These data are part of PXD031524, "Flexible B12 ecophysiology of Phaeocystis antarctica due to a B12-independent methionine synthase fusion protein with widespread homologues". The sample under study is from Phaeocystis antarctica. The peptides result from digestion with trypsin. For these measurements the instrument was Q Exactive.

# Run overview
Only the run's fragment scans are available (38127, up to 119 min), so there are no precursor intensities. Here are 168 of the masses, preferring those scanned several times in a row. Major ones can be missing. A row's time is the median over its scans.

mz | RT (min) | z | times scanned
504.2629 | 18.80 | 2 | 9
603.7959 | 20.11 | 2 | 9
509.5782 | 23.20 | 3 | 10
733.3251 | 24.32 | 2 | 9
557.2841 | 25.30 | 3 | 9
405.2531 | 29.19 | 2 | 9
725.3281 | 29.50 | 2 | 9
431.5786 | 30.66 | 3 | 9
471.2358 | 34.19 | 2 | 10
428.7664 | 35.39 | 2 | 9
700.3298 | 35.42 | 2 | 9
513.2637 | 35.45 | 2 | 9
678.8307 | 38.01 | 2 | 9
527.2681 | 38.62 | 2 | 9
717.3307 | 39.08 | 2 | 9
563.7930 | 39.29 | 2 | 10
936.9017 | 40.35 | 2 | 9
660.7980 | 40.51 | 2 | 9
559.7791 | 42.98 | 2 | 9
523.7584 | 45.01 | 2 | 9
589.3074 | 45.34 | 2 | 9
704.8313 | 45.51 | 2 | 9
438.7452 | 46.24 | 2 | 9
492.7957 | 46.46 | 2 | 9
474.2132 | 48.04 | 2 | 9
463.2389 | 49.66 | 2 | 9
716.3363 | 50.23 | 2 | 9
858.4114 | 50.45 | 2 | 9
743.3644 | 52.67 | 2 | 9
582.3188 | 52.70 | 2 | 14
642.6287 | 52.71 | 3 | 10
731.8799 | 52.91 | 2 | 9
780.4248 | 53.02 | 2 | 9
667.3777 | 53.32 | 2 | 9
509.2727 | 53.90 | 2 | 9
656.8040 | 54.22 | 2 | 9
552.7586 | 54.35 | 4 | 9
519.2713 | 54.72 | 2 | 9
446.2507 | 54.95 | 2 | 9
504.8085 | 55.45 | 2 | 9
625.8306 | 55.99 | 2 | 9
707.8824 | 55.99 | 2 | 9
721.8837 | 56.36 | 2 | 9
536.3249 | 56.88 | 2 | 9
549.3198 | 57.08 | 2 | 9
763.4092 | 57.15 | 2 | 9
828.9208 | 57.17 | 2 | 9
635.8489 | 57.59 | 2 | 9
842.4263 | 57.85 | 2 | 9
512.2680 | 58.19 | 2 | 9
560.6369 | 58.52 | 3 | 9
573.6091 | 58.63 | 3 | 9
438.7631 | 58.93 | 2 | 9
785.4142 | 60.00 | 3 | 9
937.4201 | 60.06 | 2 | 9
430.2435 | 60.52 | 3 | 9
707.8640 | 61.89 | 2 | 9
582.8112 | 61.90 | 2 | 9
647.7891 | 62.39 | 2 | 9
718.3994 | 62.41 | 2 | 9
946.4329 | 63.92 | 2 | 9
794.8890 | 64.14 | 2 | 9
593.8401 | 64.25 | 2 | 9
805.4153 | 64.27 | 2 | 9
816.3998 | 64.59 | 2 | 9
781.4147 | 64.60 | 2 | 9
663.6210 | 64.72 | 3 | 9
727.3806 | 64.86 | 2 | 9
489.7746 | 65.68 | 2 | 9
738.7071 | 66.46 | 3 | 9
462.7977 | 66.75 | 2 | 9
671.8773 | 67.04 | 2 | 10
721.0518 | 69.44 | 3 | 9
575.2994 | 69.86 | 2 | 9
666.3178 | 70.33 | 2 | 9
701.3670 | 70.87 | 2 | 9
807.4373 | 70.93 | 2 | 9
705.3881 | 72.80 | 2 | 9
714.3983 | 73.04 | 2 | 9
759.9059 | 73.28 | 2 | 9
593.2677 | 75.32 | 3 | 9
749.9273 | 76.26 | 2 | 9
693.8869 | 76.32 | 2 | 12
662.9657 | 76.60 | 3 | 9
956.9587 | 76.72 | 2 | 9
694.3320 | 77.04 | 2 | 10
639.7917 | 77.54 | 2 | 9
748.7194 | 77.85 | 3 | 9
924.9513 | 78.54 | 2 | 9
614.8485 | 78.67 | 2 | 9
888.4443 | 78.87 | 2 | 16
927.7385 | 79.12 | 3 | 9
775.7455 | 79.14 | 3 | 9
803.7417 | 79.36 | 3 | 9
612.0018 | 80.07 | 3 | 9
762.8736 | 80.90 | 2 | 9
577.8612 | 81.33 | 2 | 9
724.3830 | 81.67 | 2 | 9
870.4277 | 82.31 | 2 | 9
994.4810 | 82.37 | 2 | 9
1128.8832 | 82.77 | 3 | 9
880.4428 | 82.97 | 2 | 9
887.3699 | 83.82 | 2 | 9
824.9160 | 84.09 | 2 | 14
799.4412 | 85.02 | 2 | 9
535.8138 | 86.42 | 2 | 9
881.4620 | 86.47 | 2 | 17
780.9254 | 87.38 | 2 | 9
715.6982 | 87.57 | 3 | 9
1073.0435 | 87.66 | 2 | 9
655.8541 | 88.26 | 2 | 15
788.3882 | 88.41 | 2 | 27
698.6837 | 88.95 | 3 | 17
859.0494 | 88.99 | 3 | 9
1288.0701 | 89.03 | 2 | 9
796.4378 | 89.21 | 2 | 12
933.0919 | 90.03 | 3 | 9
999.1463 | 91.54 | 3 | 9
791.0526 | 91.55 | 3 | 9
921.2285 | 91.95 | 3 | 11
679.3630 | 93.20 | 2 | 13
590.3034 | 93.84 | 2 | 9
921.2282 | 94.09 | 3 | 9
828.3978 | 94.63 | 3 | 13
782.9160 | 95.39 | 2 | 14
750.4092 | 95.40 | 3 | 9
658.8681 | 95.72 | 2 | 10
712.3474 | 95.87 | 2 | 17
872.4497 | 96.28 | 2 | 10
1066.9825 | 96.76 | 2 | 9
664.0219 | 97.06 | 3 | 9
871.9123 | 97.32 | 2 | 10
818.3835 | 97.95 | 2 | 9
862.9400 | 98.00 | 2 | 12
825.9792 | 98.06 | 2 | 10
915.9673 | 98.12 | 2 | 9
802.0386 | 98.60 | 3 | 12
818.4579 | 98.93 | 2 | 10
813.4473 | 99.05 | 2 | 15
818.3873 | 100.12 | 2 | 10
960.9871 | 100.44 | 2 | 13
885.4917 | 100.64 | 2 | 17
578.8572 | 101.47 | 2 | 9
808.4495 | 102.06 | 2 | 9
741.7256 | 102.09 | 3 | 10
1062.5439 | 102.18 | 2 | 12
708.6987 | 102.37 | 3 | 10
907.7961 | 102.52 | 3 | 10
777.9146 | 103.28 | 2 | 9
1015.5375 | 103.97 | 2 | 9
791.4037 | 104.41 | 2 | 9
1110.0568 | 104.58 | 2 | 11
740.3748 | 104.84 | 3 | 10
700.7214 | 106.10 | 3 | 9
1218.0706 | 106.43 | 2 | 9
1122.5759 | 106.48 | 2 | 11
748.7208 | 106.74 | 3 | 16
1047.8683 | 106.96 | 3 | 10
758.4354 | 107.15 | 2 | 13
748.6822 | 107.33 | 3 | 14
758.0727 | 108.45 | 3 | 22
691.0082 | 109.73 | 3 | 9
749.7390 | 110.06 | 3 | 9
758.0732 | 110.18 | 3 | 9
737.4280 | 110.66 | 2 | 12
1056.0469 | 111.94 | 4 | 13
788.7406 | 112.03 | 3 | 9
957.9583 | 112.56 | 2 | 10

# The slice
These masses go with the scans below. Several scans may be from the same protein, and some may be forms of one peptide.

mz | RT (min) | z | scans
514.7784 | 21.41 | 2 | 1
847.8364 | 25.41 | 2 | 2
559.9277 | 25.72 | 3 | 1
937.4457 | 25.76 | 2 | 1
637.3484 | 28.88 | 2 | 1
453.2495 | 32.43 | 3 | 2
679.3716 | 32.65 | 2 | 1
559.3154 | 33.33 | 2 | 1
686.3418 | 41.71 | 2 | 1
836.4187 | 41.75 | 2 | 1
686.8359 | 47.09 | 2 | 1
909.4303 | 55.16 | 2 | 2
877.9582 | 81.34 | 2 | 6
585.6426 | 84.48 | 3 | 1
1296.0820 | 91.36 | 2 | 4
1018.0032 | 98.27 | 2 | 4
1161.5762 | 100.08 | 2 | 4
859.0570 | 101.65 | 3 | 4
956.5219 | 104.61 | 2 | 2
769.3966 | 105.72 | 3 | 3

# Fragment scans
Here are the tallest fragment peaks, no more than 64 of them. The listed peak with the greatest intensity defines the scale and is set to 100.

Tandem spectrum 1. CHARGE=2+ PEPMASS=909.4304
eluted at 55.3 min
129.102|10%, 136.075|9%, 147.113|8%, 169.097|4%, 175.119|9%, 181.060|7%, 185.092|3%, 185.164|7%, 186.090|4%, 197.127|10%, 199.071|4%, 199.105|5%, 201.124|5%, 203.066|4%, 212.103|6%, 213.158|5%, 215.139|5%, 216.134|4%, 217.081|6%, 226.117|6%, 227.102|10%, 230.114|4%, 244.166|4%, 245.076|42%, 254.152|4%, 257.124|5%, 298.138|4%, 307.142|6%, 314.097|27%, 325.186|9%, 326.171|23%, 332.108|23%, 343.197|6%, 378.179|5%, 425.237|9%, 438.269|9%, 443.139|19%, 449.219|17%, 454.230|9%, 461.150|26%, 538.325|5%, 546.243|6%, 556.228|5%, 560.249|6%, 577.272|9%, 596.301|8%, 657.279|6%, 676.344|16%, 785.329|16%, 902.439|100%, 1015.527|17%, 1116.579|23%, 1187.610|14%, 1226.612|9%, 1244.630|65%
Interpretation: ESDEIGATLPEVQAAC[Carbamidomethyl]K
How sure: confident
Source protein: Nucleolar protein 56 (PANT1444_LOCUS14298, A0A7S0EYM4)
Fragment matches:
m/z 147.113: y1
m/z 307.142: y2
m/z 378.179: y3
m/z 449.219: y4
m/z 577.272: y5
m/z 676.344: y6
m/z 902.439: y8
m/z 1015.527: y9
m/z 1116.579: y10
m/z 1187.610: y11
m/z 1244.630: y12
m/z 217.081: b2
m/z 332.108: b3
m/z 461.150: b4
m/z 129.102: y1-H2O
m/z 560.249: y5-NH3
m/z 1226.612: y12-H2O
m/z 199.071: b2-H2O
m/z 314.097: b3-H2O
m/z 443.139: b4-H2O
m/z 556.228: b5-H2O
m/z 785.329: b8-H2O
m/z 197.127: internal-TL-H2O
m/z 199.105: internal-PE-CO
m/z 203.066: internal-SD
m/z 212.103: internal-GAT-H2O
m/z 215.139: internal-TL
m/z 227.102: internal-PE
m/z 230.114: internal-GAT
m/z 245.076: internal-DE
m/z 326.171: internal-PEV
m/z 343.197: internal-IGAT
m/z 454.230: internal-PEVQ
m/z 596.301: internal-PEVQAA

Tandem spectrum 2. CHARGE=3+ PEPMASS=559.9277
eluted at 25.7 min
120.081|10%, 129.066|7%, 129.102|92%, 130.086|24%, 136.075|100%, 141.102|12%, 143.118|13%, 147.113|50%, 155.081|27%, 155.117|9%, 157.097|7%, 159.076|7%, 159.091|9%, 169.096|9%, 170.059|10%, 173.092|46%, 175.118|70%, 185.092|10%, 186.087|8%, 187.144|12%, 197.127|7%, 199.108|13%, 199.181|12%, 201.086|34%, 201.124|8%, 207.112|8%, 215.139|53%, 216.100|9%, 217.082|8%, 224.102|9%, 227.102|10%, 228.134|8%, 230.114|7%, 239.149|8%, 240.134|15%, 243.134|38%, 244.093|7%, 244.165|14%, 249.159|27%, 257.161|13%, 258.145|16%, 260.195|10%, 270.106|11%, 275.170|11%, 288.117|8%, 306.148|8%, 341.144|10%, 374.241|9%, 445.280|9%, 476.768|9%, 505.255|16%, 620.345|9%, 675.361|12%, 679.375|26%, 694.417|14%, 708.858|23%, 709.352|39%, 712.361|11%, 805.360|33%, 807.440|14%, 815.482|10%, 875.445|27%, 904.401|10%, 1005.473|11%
Interpretation: AESPENDQGAAYAVQK
How sure: confident
Source protein: Peptide-methionine (R)-S-oxide reductase (PANT1444_LOCUS17685, A0A7S0HX79)
Fragment matches:
m/z 147.113: y1
m/z 275.170: y2
m/z 374.241: y3
m/z 445.280: y4
m/z 679.375: y6
m/z 807.440: y8
m/z 201.086: b2
m/z 288.117: b3
m/z 129.102: y1-H2O
m/z 130.086: y1-NH3
m/z 257.161: y2-H2O
m/z 258.145: y2-NH3
m/z 270.106: b3-H2O
m/z 173.092: a2
m/z 341.144: internal-PEN
m/z 136.075: imm. Y

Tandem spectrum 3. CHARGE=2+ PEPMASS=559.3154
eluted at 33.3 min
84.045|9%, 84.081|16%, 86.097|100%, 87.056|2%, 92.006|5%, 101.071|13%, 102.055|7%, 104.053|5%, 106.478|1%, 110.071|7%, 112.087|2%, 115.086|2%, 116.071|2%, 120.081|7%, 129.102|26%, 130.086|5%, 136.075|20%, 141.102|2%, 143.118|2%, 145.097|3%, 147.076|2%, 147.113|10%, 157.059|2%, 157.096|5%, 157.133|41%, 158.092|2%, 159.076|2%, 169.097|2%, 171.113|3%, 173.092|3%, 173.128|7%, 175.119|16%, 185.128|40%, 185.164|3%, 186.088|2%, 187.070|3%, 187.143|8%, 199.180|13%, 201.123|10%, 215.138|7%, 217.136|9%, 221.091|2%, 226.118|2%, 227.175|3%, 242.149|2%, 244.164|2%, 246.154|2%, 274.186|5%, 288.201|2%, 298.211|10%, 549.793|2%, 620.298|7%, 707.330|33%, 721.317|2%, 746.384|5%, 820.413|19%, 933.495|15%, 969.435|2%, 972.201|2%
Interpretation: AILLSSQTER
How sure: confident
Source protein: Uncharacterized protein (PANT1444_LOCUS16418, A0A7S0F565)
Fragment matches:
m/z 175.119: y1
m/z 620.298: y5
m/z 707.330: y6
m/z 820.413: y7
m/z 933.495: y8
m/z 185.128: b2
m/z 298.211: b3
m/z 158.092: y1-NH3
m/z 157.133: a2
m/z 173.128: internal-LS-CO
m/z 199.180: internal-IL-CO
m/z 201.123: internal-LS
m/z 227.175: internal-IL
m/z 84.045: imm. E-H2O
m/z 86.097: imm. L/I
m/z 101.071: imm. Q
m/z 102.055: imm. E
m/z 112.087: imm. R-NH3

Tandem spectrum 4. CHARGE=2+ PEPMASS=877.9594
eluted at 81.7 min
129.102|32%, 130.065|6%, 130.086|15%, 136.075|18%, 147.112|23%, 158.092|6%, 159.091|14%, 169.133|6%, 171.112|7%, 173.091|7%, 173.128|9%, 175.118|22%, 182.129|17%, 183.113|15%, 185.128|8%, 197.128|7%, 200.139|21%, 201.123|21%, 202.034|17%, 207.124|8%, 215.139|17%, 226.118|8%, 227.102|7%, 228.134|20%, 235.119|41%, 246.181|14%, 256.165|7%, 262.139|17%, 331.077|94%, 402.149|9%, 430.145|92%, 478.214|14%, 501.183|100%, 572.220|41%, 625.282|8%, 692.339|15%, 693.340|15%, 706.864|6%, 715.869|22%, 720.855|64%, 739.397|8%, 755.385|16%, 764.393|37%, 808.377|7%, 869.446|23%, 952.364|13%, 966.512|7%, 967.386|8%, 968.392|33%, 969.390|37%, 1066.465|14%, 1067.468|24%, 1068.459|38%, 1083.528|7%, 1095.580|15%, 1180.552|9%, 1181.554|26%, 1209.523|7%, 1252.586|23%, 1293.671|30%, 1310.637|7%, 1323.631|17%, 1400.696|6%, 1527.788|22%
Interpretation: QVPHGGTLINLFSEDK
How sure: fairly confident
Source protein: Sulfate adenylyltransferase (PANT1444_LOCUS11596, A0A7S0HQS1)
Fragment matches:
m/z 147.112: y1
m/z 262.139: y2
m/z 478.214: y4
m/z 625.282: y5
m/z 1293.671: y12
m/z 715.869: y13(2+)
m/z 1527.788: y14
m/z 764.393: y14(2+)
m/z 228.134: b2
m/z 129.102: y1-H2O
m/z 130.086: y1-NH3
m/z 706.864: y13-H2O(2+)
m/z 755.385: y14-H2O(2+)
m/z 200.139: a2
m/z 869.446: parent-NH3(2+)

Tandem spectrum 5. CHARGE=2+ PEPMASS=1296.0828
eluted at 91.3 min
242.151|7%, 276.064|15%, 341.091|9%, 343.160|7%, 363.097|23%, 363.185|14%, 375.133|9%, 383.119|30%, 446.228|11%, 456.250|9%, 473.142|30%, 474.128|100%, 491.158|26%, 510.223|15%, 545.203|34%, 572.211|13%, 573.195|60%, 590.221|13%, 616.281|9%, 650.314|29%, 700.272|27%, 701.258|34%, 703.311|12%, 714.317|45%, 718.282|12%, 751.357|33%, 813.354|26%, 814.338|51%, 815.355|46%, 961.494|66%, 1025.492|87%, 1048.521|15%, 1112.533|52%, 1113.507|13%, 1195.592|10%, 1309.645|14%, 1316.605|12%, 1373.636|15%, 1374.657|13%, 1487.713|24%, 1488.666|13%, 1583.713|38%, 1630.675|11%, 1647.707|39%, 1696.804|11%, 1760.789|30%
Interpretation: QSC[Carbamidomethyl]DVQLLC[Carbamidomethyl]NGGFSPLTGFM[Oxidation]SEK
How sure: confident
Source protein: Sulfate adenylyltransferase (PANT1444_LOCUS11596, A0A7S0HQS1)
Fragment matches:
m/z 363.185: y3
m/z 510.223: y4
m/z 714.317: y6
m/z 815.355: y7
m/z 1025.492: y9
m/z 1112.533: y10
m/z 1316.605: y12
m/z 1373.636: y13
m/z 1487.713: y14
m/z 1647.707: y15
m/z 1760.789: y16
m/z 491.158: b4
m/z 590.221: b5
m/z 718.282: b6
m/z 650.314: y6-CH4SO
m/z 751.357: y7-CH4SO
m/z 961.494: y9-CH4SO
m/z 1048.521: y10-CH4SO
m/z 1195.592: y11-CH4SO
m/z 1309.645: y13-CH4SO
m/z 1583.713: y15-CH4SO
m/z 1630.675: y15-NH3
m/z 1696.804: y16-CH4SO
m/z 473.142: b4-H2O
m/z 474.128: b4-NH3
m/z 572.211: b5-H2O
m/z 573.195: b5-NH3
m/z 700.272: b6-H2O
m/z 701.258: b6-NH3
m/z 813.354: b7-H2O
m/z 814.338: b7-NH3
m/z 242.151: internal-QL
m/z 276.064: internal-C[Carbamidomethyl]D
m/z 343.160: internal-DVQ
m/z 363.097: internal-SC[Carbamidomethyl]D
m/z 375.133: internal-C[Carbamidomethyl]DV

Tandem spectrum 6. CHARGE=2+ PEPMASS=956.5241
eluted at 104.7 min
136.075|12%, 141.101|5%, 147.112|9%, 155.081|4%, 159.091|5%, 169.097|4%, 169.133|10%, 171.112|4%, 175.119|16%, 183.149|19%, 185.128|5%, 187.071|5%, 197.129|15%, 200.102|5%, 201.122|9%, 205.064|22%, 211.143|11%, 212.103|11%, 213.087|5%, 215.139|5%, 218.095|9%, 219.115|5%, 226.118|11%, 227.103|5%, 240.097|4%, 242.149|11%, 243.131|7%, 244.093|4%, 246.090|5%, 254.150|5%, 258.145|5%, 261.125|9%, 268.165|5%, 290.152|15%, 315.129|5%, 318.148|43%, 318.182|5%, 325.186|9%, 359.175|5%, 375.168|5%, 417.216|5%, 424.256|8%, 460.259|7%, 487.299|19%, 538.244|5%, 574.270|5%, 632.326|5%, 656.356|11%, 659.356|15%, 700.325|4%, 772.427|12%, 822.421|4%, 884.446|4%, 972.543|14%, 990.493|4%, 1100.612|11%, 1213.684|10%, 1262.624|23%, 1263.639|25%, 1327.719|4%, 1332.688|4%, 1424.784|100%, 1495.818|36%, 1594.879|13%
Interpretation: M[Oxidation]GLVAPNLQSLIGDAVAAR
How sure: confident
Source protein: Nucleolar protein 56 (PANT1444_LOCUS14298, A0A7S0EYM4)
Fragment matches:
m/z 175.119: y1
m/z 487.299: y5
m/z 659.356: y7
m/z 772.427: y8
m/z 972.543: y10
m/z 1100.612: y11
m/z 1213.684: y12
m/z 1327.719: y13
m/z 1424.784: y14
m/z 1495.818: y15
m/z 1594.879: y16
m/z 205.064: b2
m/z 318.148: b3
m/z 417.216: b4
m/z 254.150: b3-CH4SO
m/z 424.256: b5-CH4SO
m/z 290.152: a3
m/z 141.101: internal-AP-CO
m/z 169.097: internal-AP
m/z 171.112: internal-GL
m/z 187.071: internal-DA
m/z 201.122: internal-SL
m/z 212.103: internal-PN
m/z 242.149: internal-LQ
m/z 244.093: internal-GDA
m/z 268.165: internal-VAP
m/z 325.186: internal-PNL

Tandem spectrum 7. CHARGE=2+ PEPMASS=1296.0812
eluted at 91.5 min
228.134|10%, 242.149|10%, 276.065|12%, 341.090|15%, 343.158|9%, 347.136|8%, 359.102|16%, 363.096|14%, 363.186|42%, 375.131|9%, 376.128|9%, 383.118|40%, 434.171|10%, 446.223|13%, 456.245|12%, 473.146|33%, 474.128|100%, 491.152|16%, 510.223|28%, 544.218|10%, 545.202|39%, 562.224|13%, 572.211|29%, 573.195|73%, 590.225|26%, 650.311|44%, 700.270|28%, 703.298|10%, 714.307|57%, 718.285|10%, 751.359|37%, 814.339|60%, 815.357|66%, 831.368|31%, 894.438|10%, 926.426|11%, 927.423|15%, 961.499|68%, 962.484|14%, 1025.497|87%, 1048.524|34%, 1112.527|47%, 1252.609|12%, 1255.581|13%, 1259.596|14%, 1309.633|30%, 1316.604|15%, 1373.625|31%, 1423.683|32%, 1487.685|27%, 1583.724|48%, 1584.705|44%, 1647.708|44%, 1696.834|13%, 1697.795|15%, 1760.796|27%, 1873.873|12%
Same precursor as scan 5 and at about the same time. Recurring here: scan 5's y7, y9, y10, y12, y13, y14, y15 and y16.
Interpretation: QSC[Carbamidomethyl]DVQLLC[Carbamidomethyl]NGGFSPLTGFM[Oxidation]SEK
How sure: confident
Source protein: Sulfate adenylyltransferase (PANT1444_LOCUS11596, A0A7S0HQS1)
Fragment matches:
m/z 363.186: y3
m/z 510.223: y4
m/z 714.307: y6
m/z 815.357: y7
m/z 1025.497: y9
m/z 1112.527: y10
m/z 1259.596: y11
m/z 1316.604: y12
m/z 1373.625: y13
m/z 1487.685: y14
m/z 1647.708: y15
m/z 1760.796: y16
m/z 1873.873: y17
m/z 376.128: b3
m/z 491.152: b4
m/z 590.225: b5
m/z 718.285: b6
m/z 831.368: b7
m/z 446.223: y4-CH4SO
m/z 751.359: y7-CH4SO
m/z 961.499: y9-CH4SO
m/z 1048.524: y10-CH4SO
m/z 650.311: y12-NH3(2+)
m/z 1309.633: y13-CH4SO
m/z 1423.683: y14-CH4SO
m/z 1583.724: y15-CH4SO
m/z 359.102: b3-NH3
m/z 473.146: b4-H2O
m/z 474.128: b4-NH3
m/z 572.211: b5-H2O
m/z 573.195: b5-NH3
m/z 700.270: b6-H2O
m/z 814.339: b7-NH3
m/z 926.426: b8-H2O
m/z 927.423: b8-NH3
m/z 228.134: internal-VQ
m/z 242.149: internal-QL
m/z 276.065: internal-C[Carbamidomethyl]D
m/z 343.158: internal-DVQ
m/z 363.096: internal-SC[Carbamidomethyl]D
m/z 375.131: internal-C[Carbamidomethyl]DV
m/z 456.245: internal-DVQL

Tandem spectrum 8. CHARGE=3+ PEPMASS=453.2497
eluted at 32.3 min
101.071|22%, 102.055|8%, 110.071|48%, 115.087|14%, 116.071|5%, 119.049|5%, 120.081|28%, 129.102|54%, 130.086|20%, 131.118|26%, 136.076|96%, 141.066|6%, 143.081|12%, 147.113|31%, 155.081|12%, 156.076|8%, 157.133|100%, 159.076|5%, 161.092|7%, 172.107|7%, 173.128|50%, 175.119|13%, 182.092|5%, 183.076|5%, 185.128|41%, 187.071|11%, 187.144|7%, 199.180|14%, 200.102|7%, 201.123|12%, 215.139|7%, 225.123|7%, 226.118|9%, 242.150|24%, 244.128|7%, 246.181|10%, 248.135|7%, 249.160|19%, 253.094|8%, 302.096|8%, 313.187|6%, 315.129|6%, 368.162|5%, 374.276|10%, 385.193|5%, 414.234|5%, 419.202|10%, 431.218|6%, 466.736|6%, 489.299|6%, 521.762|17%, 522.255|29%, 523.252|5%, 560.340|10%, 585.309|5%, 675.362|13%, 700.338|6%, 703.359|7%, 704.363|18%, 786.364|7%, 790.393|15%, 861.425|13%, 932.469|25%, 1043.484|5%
Interpretation: ALIQAADDADKVK
How sure: confident
Source protein: Uncharacterized protein (PANT1444_LOCUS16418, A0A7S0F565)
Fragment matches:
m/z 147.113: y1
m/z 246.181: y2
m/z 374.276: y3
m/z 489.299: y4
m/z 560.340: y5
m/z 675.362: y6
m/z 790.393: y7
m/z 861.425: y8
m/z 431.218: y8(2+)
m/z 932.469: y9
m/z 466.736: y9(2+)
m/z 185.128: b2
m/z 129.102: y1-H2O
m/z 130.086: y1-NH3
m/z 521.762: y10-H2O(2+)
m/z 522.255: y10-NH3(2+)
m/z 157.133: a2
m/z 302.096: internal-ADD
m/z 313.187: internal-IQA
m/z 414.234: internal-ADKV
m/z 101.071: imm. Q

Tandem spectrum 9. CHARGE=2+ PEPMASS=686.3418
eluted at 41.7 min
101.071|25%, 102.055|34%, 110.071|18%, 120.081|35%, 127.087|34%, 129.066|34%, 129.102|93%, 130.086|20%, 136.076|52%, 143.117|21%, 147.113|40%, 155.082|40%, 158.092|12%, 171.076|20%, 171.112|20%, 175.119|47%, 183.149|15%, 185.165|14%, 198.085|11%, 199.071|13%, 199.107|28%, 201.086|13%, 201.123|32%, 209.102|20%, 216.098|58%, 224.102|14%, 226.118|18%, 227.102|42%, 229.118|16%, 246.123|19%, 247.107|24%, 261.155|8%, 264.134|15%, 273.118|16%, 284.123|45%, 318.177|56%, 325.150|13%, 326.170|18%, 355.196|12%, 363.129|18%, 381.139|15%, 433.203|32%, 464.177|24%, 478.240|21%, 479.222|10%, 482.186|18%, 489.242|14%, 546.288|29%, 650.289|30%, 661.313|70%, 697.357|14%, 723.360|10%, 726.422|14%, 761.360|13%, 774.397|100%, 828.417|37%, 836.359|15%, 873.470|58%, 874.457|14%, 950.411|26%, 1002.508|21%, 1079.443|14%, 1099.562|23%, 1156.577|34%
Interpretation: TNGPEVIDIDGNK
How sure: confident
Source protein: Glutamate-1-semialdehyde 2,1-aminomutase (PANT1444_LOCUS8725, A0A7S0HM76)
Fragment matches:
m/z 147.113: y1
m/z 261.155: y2
m/z 318.177: y3
m/z 433.203: y4
m/z 546.288: y5
m/z 661.313: y6
m/z 774.397: y7
m/z 873.470: y8
m/z 1002.508: y9
m/z 1099.562: y10
m/z 1156.577: y11
m/z 216.098: b2
m/z 273.118: b3
m/z 129.102: y1-H2O
m/z 130.086: y1-NH3
m/z 198.085: b2-H2O
m/z 199.071: b2-NH3
m/z 482.186: b5-NH3
m/z 284.123: internal-GPE
m/z 326.170: internal-PEV
m/z 102.055: imm. E

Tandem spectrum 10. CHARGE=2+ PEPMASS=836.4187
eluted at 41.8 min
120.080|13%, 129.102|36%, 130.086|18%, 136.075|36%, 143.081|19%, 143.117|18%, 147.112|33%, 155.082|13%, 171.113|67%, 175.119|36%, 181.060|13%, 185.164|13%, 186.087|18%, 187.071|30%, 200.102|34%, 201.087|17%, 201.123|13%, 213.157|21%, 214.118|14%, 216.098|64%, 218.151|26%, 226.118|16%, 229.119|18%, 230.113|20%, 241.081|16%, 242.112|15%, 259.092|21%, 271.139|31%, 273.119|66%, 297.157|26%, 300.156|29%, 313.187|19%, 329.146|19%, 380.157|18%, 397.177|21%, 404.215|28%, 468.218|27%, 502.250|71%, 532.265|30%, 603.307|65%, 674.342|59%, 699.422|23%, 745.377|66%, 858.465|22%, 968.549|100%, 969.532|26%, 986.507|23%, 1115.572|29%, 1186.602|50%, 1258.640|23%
Interpretation: SQGAAAAEQLAAAQADAK
How sure: confident
Source protein: Uncharacterized protein (PANT1444_LOCUS18825, A0A7S0NDH3)
Fragment matches:
m/z 147.112: y1
m/z 218.151: y2
m/z 404.215: y4
m/z 532.265: y5
m/z 603.307: y6
m/z 674.342: y7
m/z 745.377: y8
m/z 858.465: y9
m/z 986.507: y10
m/z 1115.572: y11
m/z 1186.602: y12
m/z 216.098: b2
m/z 273.119: b3
m/z 129.102: y1-H2O
m/z 130.086: y1-NH3
m/z 201.123: y2-NH3
m/z 397.177: b5-H2O
m/z 468.218: b6-H2O
m/z 143.081: internal-AA
m/z 186.087: internal-QG
m/z 187.071: internal-AD
m/z 200.102: internal-AQ
m/z 201.087: internal-AE
m/z 214.118: internal-AAA
m/z 271.139: internal-AAQ
m/z 313.187: internal-QLA
m/z 329.146: internal-AEQ

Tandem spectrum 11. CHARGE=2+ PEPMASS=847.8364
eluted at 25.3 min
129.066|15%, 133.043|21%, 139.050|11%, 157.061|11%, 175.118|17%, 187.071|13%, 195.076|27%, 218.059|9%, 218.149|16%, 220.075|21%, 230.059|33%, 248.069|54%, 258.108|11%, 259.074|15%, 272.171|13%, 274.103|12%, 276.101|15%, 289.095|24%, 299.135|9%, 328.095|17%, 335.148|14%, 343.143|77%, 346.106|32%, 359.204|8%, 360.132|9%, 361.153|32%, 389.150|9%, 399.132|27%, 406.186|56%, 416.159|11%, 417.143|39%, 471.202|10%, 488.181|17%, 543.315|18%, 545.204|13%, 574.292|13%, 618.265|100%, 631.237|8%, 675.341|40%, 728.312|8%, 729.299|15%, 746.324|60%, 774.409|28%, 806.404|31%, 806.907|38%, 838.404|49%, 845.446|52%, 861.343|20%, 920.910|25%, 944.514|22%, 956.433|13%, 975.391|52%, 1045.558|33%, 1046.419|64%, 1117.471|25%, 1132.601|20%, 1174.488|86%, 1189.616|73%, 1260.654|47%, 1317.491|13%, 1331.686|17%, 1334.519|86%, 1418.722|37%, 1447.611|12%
Interpretation: C[Carbamidomethyl]SIC[Carbamidomethyl]GAANDQPDAC[Carbamidomethyl]R
How sure: confident
Source protein: Uncharacterized protein (PANT1444_LOCUS10501, A0A7S0ELY3)
Fragment matches:
m/z 175.118: y1
m/z 335.148: y2
m/z 406.186: y3
m/z 618.265: y5
m/z 746.324: y6
m/z 861.343: y7
m/z 975.391: y8
m/z 1117.471: y10
m/z 1174.488: y11
m/z 1334.519: y12
m/z 1447.611: y13
m/z 248.069: b2
m/z 361.153: b3
m/z 728.312: y6-H2O
m/z 729.299: y6-NH3
m/z 1317.491: y12-NH3
m/z 230.059: b2-H2O
m/z 343.143: b3-H2O
m/z 631.237: b6-H2O
m/z 133.043: a1
m/z 220.075: a2
m/z 129.066: internal-GA
m/z 187.071: internal-DA
m/z 218.059: internal-C[Carbamidomethyl]G
m/z 289.095: internal-C[Carbamidomethyl]GA
m/z 360.132: internal-C[Carbamidomethyl]GAA

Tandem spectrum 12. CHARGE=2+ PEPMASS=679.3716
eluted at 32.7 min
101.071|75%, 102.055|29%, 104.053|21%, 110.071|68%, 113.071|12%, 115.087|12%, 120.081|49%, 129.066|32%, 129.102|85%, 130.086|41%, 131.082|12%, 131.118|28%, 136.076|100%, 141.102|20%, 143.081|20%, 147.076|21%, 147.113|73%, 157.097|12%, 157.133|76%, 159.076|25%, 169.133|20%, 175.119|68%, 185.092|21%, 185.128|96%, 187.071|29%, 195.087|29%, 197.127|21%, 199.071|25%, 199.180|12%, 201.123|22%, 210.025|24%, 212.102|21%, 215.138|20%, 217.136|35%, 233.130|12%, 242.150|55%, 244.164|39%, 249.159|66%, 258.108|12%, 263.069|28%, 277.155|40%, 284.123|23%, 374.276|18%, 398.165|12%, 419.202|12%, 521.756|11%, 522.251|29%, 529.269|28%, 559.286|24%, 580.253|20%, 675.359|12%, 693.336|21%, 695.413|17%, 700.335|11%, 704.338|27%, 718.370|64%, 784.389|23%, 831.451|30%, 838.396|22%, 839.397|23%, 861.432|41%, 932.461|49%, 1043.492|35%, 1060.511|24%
The same neutral mass as scan 8, at another charge and at about the same time. The peaks in common include that scan's b2, y1, y3, y6, y8 and y9.
Interpretation: ALIQAADDADKVK
How sure: confident
Source protein: Uncharacterized protein (PANT1444_LOCUS16418, A0A7S0F565)
Fragment matches:
m/z 147.113: y1
m/z 374.276: y3
m/z 675.359: y6
m/z 861.432: y8
m/z 932.461: y9
m/z 1060.511: y10
m/z 185.128: b2
m/z 129.102: y1-H2O
m/z 130.086: y1-NH3
m/z 1043.492: y10-NH3
m/z 521.756: y10-H2O(2+)
m/z 522.251: y10-NH3(2+)
m/z 157.133: a2
m/z 258.108: internal-AAD
m/z 101.071: imm. Q

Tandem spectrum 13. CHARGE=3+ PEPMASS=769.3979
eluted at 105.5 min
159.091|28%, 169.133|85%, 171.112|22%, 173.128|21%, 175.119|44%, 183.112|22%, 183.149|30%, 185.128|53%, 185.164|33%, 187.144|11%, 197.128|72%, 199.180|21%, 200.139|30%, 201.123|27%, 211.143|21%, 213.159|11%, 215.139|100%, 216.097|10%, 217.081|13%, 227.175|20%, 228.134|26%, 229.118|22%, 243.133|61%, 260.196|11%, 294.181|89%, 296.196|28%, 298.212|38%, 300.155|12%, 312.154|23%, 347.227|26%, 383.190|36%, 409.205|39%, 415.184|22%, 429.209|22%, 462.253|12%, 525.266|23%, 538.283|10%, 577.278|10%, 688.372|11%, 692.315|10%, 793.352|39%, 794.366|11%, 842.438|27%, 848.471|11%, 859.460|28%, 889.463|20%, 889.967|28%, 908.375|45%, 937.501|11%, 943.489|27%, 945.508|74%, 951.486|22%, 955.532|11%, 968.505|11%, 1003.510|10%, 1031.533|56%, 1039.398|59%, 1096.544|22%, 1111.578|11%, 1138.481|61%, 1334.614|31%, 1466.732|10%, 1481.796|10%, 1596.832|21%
Interpretation: LSNNLIFGLPVVMDTDDDSIK
How sure: fairly confident
Source protein: Sulfate adenylyltransferase (PANT1444_LOCUS11596, A0A7S0HQS1)
Fragment matches:
m/z 260.196: y2
m/z 347.227: y3
m/z 462.253: y4
m/z 577.278: y5
m/z 692.315: y6
m/z 793.352: y7
m/z 908.375: y8
m/z 1138.481: y10
m/z 1334.614: y12
m/z 201.123: b2
m/z 429.209: b4
m/z 859.460: b8
m/z 183.112: b2-H2O
m/z 525.266: b5-NH3
m/z 842.438: b8-NH3
m/z 955.532: b9-NH3
m/z 1596.832: b15-H2O
m/z 173.128: a2
m/z 296.196: internal-PVV

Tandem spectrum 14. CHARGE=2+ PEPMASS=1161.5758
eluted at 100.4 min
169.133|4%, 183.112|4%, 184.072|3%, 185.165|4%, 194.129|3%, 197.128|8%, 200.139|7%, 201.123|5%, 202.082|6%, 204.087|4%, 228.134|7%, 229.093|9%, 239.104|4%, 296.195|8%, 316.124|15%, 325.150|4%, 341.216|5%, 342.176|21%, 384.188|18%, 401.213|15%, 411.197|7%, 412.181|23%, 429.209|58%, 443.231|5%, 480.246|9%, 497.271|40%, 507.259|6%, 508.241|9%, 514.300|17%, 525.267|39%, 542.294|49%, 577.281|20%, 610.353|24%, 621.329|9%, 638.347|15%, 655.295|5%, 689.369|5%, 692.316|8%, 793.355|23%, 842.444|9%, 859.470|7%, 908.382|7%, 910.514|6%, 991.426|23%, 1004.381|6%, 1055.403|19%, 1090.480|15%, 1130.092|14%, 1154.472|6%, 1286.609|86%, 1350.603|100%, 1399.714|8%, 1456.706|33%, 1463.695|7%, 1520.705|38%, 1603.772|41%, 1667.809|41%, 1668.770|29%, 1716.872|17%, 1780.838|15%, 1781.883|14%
Against scan 13, the neutral mass is about 15.97 Da heavier. The peaks in common include scan 13's b2, b4, b8, y5, y6, y7 and y8. Moved by the same mass: that scan's y10 to 1154.472, y12 to 1350.603.
Interpretation: LSNNLIFGLPVVM[Oxidation]DTDDDSIK
How sure: confident
Source protein: Sulfate adenylyltransferase (PANT1444_LOCUS11596, A0A7S0HQS1)
Fragment matches:
m/z 577.281: y5
m/z 692.316: y6
m/z 793.355: y7
m/z 908.382: y8
m/z 1055.403: y9
m/z 1154.472: y10
m/z 1350.603: y12
m/z 1463.695: y13
m/z 1520.705: y14
m/z 1667.809: y15
m/z 1780.838: y16
m/z 201.123: b2
m/z 429.209: b4
m/z 542.294: b5
m/z 859.470: b8
m/z 991.426: y9-CH4SO
m/z 1090.480: y10-CH4SO
m/z 1286.609: y12-CH4SO
m/z 1456.706: y14-CH4SO
m/z 1603.772: y15-CH4SO
m/z 1716.872: y16-CH4SO
m/z 183.112: b2-H2O
m/z 411.197: b4-H2O
m/z 412.181: b4-NH3
m/z 525.267: b5-NH3
m/z 638.347: b6-NH3
m/z 842.444: b8-NH3
m/z 401.213: a4
m/z 514.300: a5
m/z 169.133: internal-PV-CO
m/z 184.072: internal-SN-H2O
m/z 197.128: internal-PV
m/z 200.139: internal-NL-CO
m/z 202.082: internal-SN
m/z 228.134: internal-NL
m/z 229.093: internal-NN
m/z 296.195: internal-PVV
m/z 316.124: internal-SNN
m/z 341.216: internal-NLI
m/z 342.176: internal-NNL
m/z 443.231: internal-PVVM[Oxidation]

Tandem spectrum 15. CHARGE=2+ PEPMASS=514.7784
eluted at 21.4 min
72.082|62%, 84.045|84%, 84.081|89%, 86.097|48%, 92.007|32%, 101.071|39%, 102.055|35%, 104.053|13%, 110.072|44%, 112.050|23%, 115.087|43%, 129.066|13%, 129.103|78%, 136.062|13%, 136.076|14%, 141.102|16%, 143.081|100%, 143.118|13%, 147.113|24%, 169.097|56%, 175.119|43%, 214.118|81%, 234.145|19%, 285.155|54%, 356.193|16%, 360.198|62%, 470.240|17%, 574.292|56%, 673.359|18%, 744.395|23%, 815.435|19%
Interpretation: AAAAAVGAAAER
How sure: confident
Source protein: Uncharacterized protein (PANT1444_LOCUS20712, A0A7S0I4Z1)
Fragment matches:
m/z 175.119: y1
m/z 574.292: y6
m/z 673.359: y7
m/z 744.395: y8
m/z 815.435: y9
m/z 143.081: b2
m/z 214.118: b3
m/z 285.155: b4
m/z 356.193: b5
m/z 115.087: a2
m/z 101.071: internal-GA-CO
m/z 129.066: internal-GA
m/z 72.082: imm. V
m/z 84.045: imm. E-H2O
m/z 102.055: imm. E

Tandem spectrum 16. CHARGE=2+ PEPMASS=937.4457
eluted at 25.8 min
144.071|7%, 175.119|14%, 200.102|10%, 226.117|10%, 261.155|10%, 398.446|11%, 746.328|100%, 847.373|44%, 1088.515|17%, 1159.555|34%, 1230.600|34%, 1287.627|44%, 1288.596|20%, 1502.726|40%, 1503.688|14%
Interpretation: ATAQSQGAAQITPSEEER
How sure: fairly confident
Source protein: RRM domain-containing protein (PANT1444_LOCUS46, A0A7S0DUF5)
Fragment matches:
m/z 175.119: y1
m/z 746.328: y6
m/z 847.373: y7
m/z 1088.515: y9
m/z 1159.555: y10
m/z 1230.600: y11
m/z 1287.627: y12
m/z 1502.726: y14
m/z 226.117: b3-H2O
m/z 200.102: internal-AQ

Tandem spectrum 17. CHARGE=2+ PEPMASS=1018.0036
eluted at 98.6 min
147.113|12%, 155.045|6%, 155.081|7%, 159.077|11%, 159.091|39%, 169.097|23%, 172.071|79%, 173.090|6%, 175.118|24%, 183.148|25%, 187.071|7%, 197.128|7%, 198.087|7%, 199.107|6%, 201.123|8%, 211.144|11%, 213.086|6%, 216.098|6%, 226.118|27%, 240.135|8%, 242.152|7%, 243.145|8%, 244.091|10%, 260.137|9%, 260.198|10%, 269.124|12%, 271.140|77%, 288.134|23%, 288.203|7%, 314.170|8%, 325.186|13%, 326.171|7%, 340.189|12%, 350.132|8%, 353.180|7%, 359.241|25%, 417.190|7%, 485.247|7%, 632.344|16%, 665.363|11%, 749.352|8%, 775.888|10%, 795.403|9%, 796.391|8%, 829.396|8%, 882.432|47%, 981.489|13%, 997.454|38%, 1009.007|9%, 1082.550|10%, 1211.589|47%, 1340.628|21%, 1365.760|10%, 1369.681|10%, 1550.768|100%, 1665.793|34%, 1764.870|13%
Interpretation: GNVVDPLETLDSYGTDALR
How sure: confident
Source protein: valine--tRNA ligase (PANT1444_LOCUS8774, A0A7S0HG63)
Fragment matches:
m/z 175.118: y1
m/z 288.203: y2
m/z 359.241: y3
m/z 795.403: y7
m/z 882.432: y8
m/z 997.454: y9
m/z 1211.589: y11
m/z 1340.628: y12
m/z 1550.768: y14
m/z 775.888: y14(2+)
m/z 1665.793: y15
m/z 1764.870: y16
m/z 172.071: b2
m/z 271.140: b3
m/z 155.045: b2-NH3
m/z 353.180: b4-NH3
m/z 243.145: a3
m/z 1009.007: parent-H2O(2+)
m/z 159.077: internal-GT
m/z 183.148: internal-PL-CO
m/z 187.071: internal-DA
m/z 211.144: internal-PL
m/z 213.086: internal-DP
m/z 314.170: internal-VVD
m/z 326.171: internal-DPL

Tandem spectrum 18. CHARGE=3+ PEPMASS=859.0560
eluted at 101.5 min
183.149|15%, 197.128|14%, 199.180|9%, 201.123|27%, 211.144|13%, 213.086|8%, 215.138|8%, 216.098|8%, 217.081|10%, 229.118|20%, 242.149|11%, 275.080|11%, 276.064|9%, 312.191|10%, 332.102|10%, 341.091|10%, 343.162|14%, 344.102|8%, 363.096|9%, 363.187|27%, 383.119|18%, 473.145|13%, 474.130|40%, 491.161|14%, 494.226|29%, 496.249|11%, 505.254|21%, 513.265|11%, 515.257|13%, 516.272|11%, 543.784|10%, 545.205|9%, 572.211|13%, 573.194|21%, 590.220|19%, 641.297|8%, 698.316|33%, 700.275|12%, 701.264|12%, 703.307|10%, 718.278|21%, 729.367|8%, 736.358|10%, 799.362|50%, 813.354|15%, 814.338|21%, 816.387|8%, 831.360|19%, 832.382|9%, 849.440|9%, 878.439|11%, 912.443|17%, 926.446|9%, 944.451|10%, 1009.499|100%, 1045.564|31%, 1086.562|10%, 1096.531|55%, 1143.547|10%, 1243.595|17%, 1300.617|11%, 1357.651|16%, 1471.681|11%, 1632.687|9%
Relative to scan 7, the neutral mass is about 16.00 Da lighter. Recurring here: that scan's b4, b5, b6, b7 and y3. Moved by the same mass: scan 7's y4 to 494.226, y6 to 698.316, y7 to 799.362, y9 to 1009.499, y10 to 1096.531.
Interpretation: QSC[Carbamidomethyl]DVQLLC[Carbamidomethyl]NGGFSPLTGFMSEK
How sure: confident
Source protein: Sulfate adenylyltransferase (PANT1444_LOCUS11596, A0A7S0HQS1)
Fragment matches:
m/z 363.187: y3
m/z 494.226: y4
m/z 641.297: y5
m/z 698.316: y6
m/z 799.362: y7
m/z 912.443: y8
m/z 1009.499: y9
m/z 505.254: y9(2+)
m/z 1096.531: y10
m/z 1243.595: y11
m/z 1300.617: y12
m/z 1357.651: y13
m/z 1471.681: y14
m/z 736.358: y14(2+)
m/z 216.098: b2
m/z 491.161: b4
m/z 590.220: b5
m/z 718.278: b6
m/z 831.360: b7
m/z 944.451: b8
m/z 496.249: y9-H2O(2+)
m/z 473.145: b4-H2O
m/z 474.130: b4-NH3
m/z 572.211: b5-H2O
m/z 573.194: b5-NH3
m/z 700.275: b6-H2O
m/z 701.264: b6-NH3
m/z 813.354: b7-H2O
m/z 814.338: b7-NH3
m/z 926.446: b8-H2O
m/z 183.149: internal-PL-CO
m/z 197.128: internal-LT-H2O
m/z 211.144: internal-PL
m/z 215.138: internal-LT
m/z 217.081: internal-SE
m/z 242.149: internal-QL
m/z 275.080: internal-C[Carbamidomethyl]N
m/z 276.064: internal-C[Carbamidomethyl]D
m/z 312.191: internal-PLT
m/z 332.102: internal-C[Carbamidomethyl]NG
m/z 343.162: internal-DVQ
m/z 363.096: internal-SC[Carbamidomethyl]D

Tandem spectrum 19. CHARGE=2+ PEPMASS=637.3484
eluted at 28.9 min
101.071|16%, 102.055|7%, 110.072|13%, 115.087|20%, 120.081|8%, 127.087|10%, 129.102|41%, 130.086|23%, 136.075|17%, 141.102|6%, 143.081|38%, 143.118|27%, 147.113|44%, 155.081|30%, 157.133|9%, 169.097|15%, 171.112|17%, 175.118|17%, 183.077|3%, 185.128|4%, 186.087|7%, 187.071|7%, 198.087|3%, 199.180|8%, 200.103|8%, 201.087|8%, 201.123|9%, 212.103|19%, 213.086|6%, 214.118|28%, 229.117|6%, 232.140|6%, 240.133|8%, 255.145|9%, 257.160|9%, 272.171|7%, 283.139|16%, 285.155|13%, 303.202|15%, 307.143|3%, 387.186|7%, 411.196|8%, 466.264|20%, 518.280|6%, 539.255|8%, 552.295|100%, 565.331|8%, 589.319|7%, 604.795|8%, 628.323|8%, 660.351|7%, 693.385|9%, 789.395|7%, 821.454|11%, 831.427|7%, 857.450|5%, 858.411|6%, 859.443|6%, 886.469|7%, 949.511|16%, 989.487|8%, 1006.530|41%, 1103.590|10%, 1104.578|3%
Interpretation: VAPGGAQQVYGVK
How sure: confident
Source protein: Glutamate-1-semialdehyde 2,1-aminomutase (PANT1444_LOCUS8725, A0A7S0HM76)
Fragment matches:
m/z 147.113: y1
m/z 303.202: y3
m/z 466.264: y4
m/z 565.331: y5
m/z 693.385: y6
m/z 821.454: y7
m/z 949.511: y9
m/z 1006.530: y10
m/z 1103.590: y11
m/z 552.295: y11(2+)
m/z 171.112: b2
m/z 129.102: y1-H2O
m/z 130.086: y1-NH3
m/z 143.118: a2
m/z 127.087: internal-PG-CO
m/z 141.102: internal-AP-CO
m/z 155.081: internal-PG
m/z 169.097: internal-AP
m/z 186.087: internal-GGA
m/z 200.103: internal-AQ
m/z 212.103: internal-PGG
m/z 283.139: internal-APGG
m/z 411.196: internal-PGGAQ
m/z 539.255: internal-PGGAQQ
m/z 101.071: imm. Q
m/z 136.075: imm. Y

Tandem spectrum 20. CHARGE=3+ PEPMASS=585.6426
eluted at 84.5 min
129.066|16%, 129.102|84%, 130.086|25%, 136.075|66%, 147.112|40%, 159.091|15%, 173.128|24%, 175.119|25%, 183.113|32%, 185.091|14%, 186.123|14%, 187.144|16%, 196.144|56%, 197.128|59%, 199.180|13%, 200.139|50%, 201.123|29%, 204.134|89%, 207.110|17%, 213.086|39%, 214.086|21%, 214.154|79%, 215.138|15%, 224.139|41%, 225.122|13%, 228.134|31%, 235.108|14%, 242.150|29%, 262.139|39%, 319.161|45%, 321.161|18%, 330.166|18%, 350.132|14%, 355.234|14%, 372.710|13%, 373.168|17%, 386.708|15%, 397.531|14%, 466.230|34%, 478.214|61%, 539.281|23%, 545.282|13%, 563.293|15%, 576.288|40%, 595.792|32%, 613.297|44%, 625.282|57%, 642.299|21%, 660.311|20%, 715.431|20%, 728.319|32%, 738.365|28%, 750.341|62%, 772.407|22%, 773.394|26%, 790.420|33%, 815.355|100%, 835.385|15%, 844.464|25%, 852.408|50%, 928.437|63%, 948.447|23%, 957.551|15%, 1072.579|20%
The same neutral mass as scan 4, at another charge, but 3 min later. Shared peaks include scan 4's b2, y1, y2, y4 and y5.
Interpretation: QVPHGGTLINLFSEDK
How sure: confident
Source protein: Sulfate adenylyltransferase (PANT1444_LOCUS11596, A0A7S0HQS1)
Fragment matches:
m/z 147.112: y1
m/z 262.139: y2
m/z 478.214: y4
m/z 625.282: y5
m/z 738.365: y6
m/z 852.408: y7
m/z 228.134: b2
m/z 576.288: b6
m/z 790.420: b8
m/z 129.102: y1-H2O
m/z 130.086: y1-NH3
m/z 373.168: y3-H2O
m/z 835.385: y7-NH3
m/z 660.311: b7-NH3
m/z 330.166: b7-H2O(2+)
m/z 772.407: b8-H2O
m/z 773.394: b8-NH3
m/z 386.708: b8-H2O(2+)
m/z 200.139: a2
m/z 563.293: internal-PHGGTL
Looks chimeric with: QLLSDFFDGK (2+), giving y2 204.134, b2 242.150, y3 319.161, b3 355.234, y4 466.230, y5 613.297, y6 728.319, y7 815.355, y8 928.437

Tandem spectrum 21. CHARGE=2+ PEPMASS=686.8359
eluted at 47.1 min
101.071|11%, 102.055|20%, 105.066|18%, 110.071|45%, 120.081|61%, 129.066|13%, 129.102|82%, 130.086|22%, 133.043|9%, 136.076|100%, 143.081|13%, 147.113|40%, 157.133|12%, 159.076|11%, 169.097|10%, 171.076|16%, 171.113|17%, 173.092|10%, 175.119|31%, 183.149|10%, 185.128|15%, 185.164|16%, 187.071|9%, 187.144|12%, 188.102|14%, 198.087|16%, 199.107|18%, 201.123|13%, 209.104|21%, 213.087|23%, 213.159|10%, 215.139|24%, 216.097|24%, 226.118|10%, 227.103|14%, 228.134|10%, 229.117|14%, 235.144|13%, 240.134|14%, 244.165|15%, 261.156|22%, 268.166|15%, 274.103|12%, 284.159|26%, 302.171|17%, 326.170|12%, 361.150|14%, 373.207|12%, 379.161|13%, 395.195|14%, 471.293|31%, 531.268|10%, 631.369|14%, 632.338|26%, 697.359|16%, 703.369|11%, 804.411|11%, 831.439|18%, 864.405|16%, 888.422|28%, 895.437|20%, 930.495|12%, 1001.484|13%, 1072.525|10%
Interpretation: unidentified

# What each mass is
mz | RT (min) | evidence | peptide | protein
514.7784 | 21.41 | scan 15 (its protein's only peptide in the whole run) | AAAAAVGAAAER | Uncharacterized protein (A0A7S0I4Z1) (rests on one peptide)
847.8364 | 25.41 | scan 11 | C[Carbamidomethyl]SIC[Carbamidomethyl]GAANDQPDAC[Carbamidomethyl]R | Uncharacterized protein (A0A7S0ELY3)
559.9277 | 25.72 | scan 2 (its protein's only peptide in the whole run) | AESPENDQGAAYAVQK | Peptide-methionine (R)-S-oxide reductase (A0A7S0HX79) (rests on one peptide)
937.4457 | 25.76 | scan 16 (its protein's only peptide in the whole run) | ATAQSQGAAQITPSEEER | RRM domain-containing protein (A0A7S0DUF5) (rests on one peptide)
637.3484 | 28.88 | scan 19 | VAPGGAQQVYGVK | Glutamate-1-semialdehyde 2,1-aminomutase (A0A7S0HM76)
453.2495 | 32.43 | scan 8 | ALIQAADDADKVK | Uncharacterized protein (A0A7S0F565)
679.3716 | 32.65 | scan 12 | ALIQAADDADKVK | Uncharacterized protein (A0A7S0F565)
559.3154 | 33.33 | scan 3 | AILLSSQTER | Uncharacterized protein (A0A7S0F565)
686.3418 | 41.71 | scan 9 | TNGPEVIDIDGNK | Glutamate-1-semialdehyde 2,1-aminomutase (A0A7S0HM76)
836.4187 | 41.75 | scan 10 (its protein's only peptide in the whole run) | SQGAAAAEQLAAAQADAK | Uncharacterized protein (A0A7S0NDH3) (rests on one peptide)
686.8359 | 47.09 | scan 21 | unknown | -
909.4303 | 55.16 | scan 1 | ESDEIGATLPEVQAAC[Carbamidomethyl]K | Nucleolar protein 56 (A0A7S0EYM4)
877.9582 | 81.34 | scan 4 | QVPHGGTLINLFSEDK | Sulfate adenylyltransferase (A0A7S0HQS1)
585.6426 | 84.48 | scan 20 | QVPHGGTLINLFSEDK | Sulfate adenylyltransferase (A0A7S0HQS1)
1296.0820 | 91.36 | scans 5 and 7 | QSC[Carbamidomethyl]DVQLLC[Carbamidomethyl]NGGFSPLTGFM[Oxidation]SEK | Sulfate adenylyltransferase (A0A7S0HQS1)
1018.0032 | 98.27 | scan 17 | GNVVDPLETLDSYGTDALR | valine--tRNA ligase (A0A7S0HG63)
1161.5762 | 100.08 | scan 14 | LSNNLIFGLPVVM[Oxidation]DTDDDSIK | Sulfate adenylyltransferase (A0A7S0HQS1)
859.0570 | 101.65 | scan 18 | QSC[Carbamidomethyl]DVQLLC[Carbamidomethyl]NGGFSPLTGFMSEK | Sulfate adenylyltransferase (A0A7S0HQS1)
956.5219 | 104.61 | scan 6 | M[Oxidation]GLVAPNLQSLIGDAVAAR | Nucleolar protein 56 (A0A7S0EYM4)
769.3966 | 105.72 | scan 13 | LSNNLIFGLPVVMDTDDDSIK | Sulfate adenylyltransferase (A0A7S0HQS1)

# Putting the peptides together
- Scans 1 and 6: 2 peptides of Nucleolar protein 56 (PANT1444_LOCUS14298, A0A7S0EYM4). These scans cover residues 30-46 and 302-320 of its 517 residues.
- Scans 3, 8 and 12: 2 peptides of Uncharacterized protein (PANT1444_LOCUS16418, A0A7S0F565). These scans cover residues 68-90 of its 161 residues.
- Scans 4, 5, 7, 13, 14, 18 and 20: 3 peptides of Sulfate adenylyltransferase (PANT1444_LOCUS11596, A0A7S0HQS1). These scans cover residues 37-52, 69-91 and 102-122 of its 230 residues.
- Scans 9 and 19: 2 peptides of Glutamate-1-semialdehyde 2,1-aminomutase (PANT1444_LOCUS8725, A0A7S0HM76). These scans cover residues 203-215 and 413-425 of its 620 residues.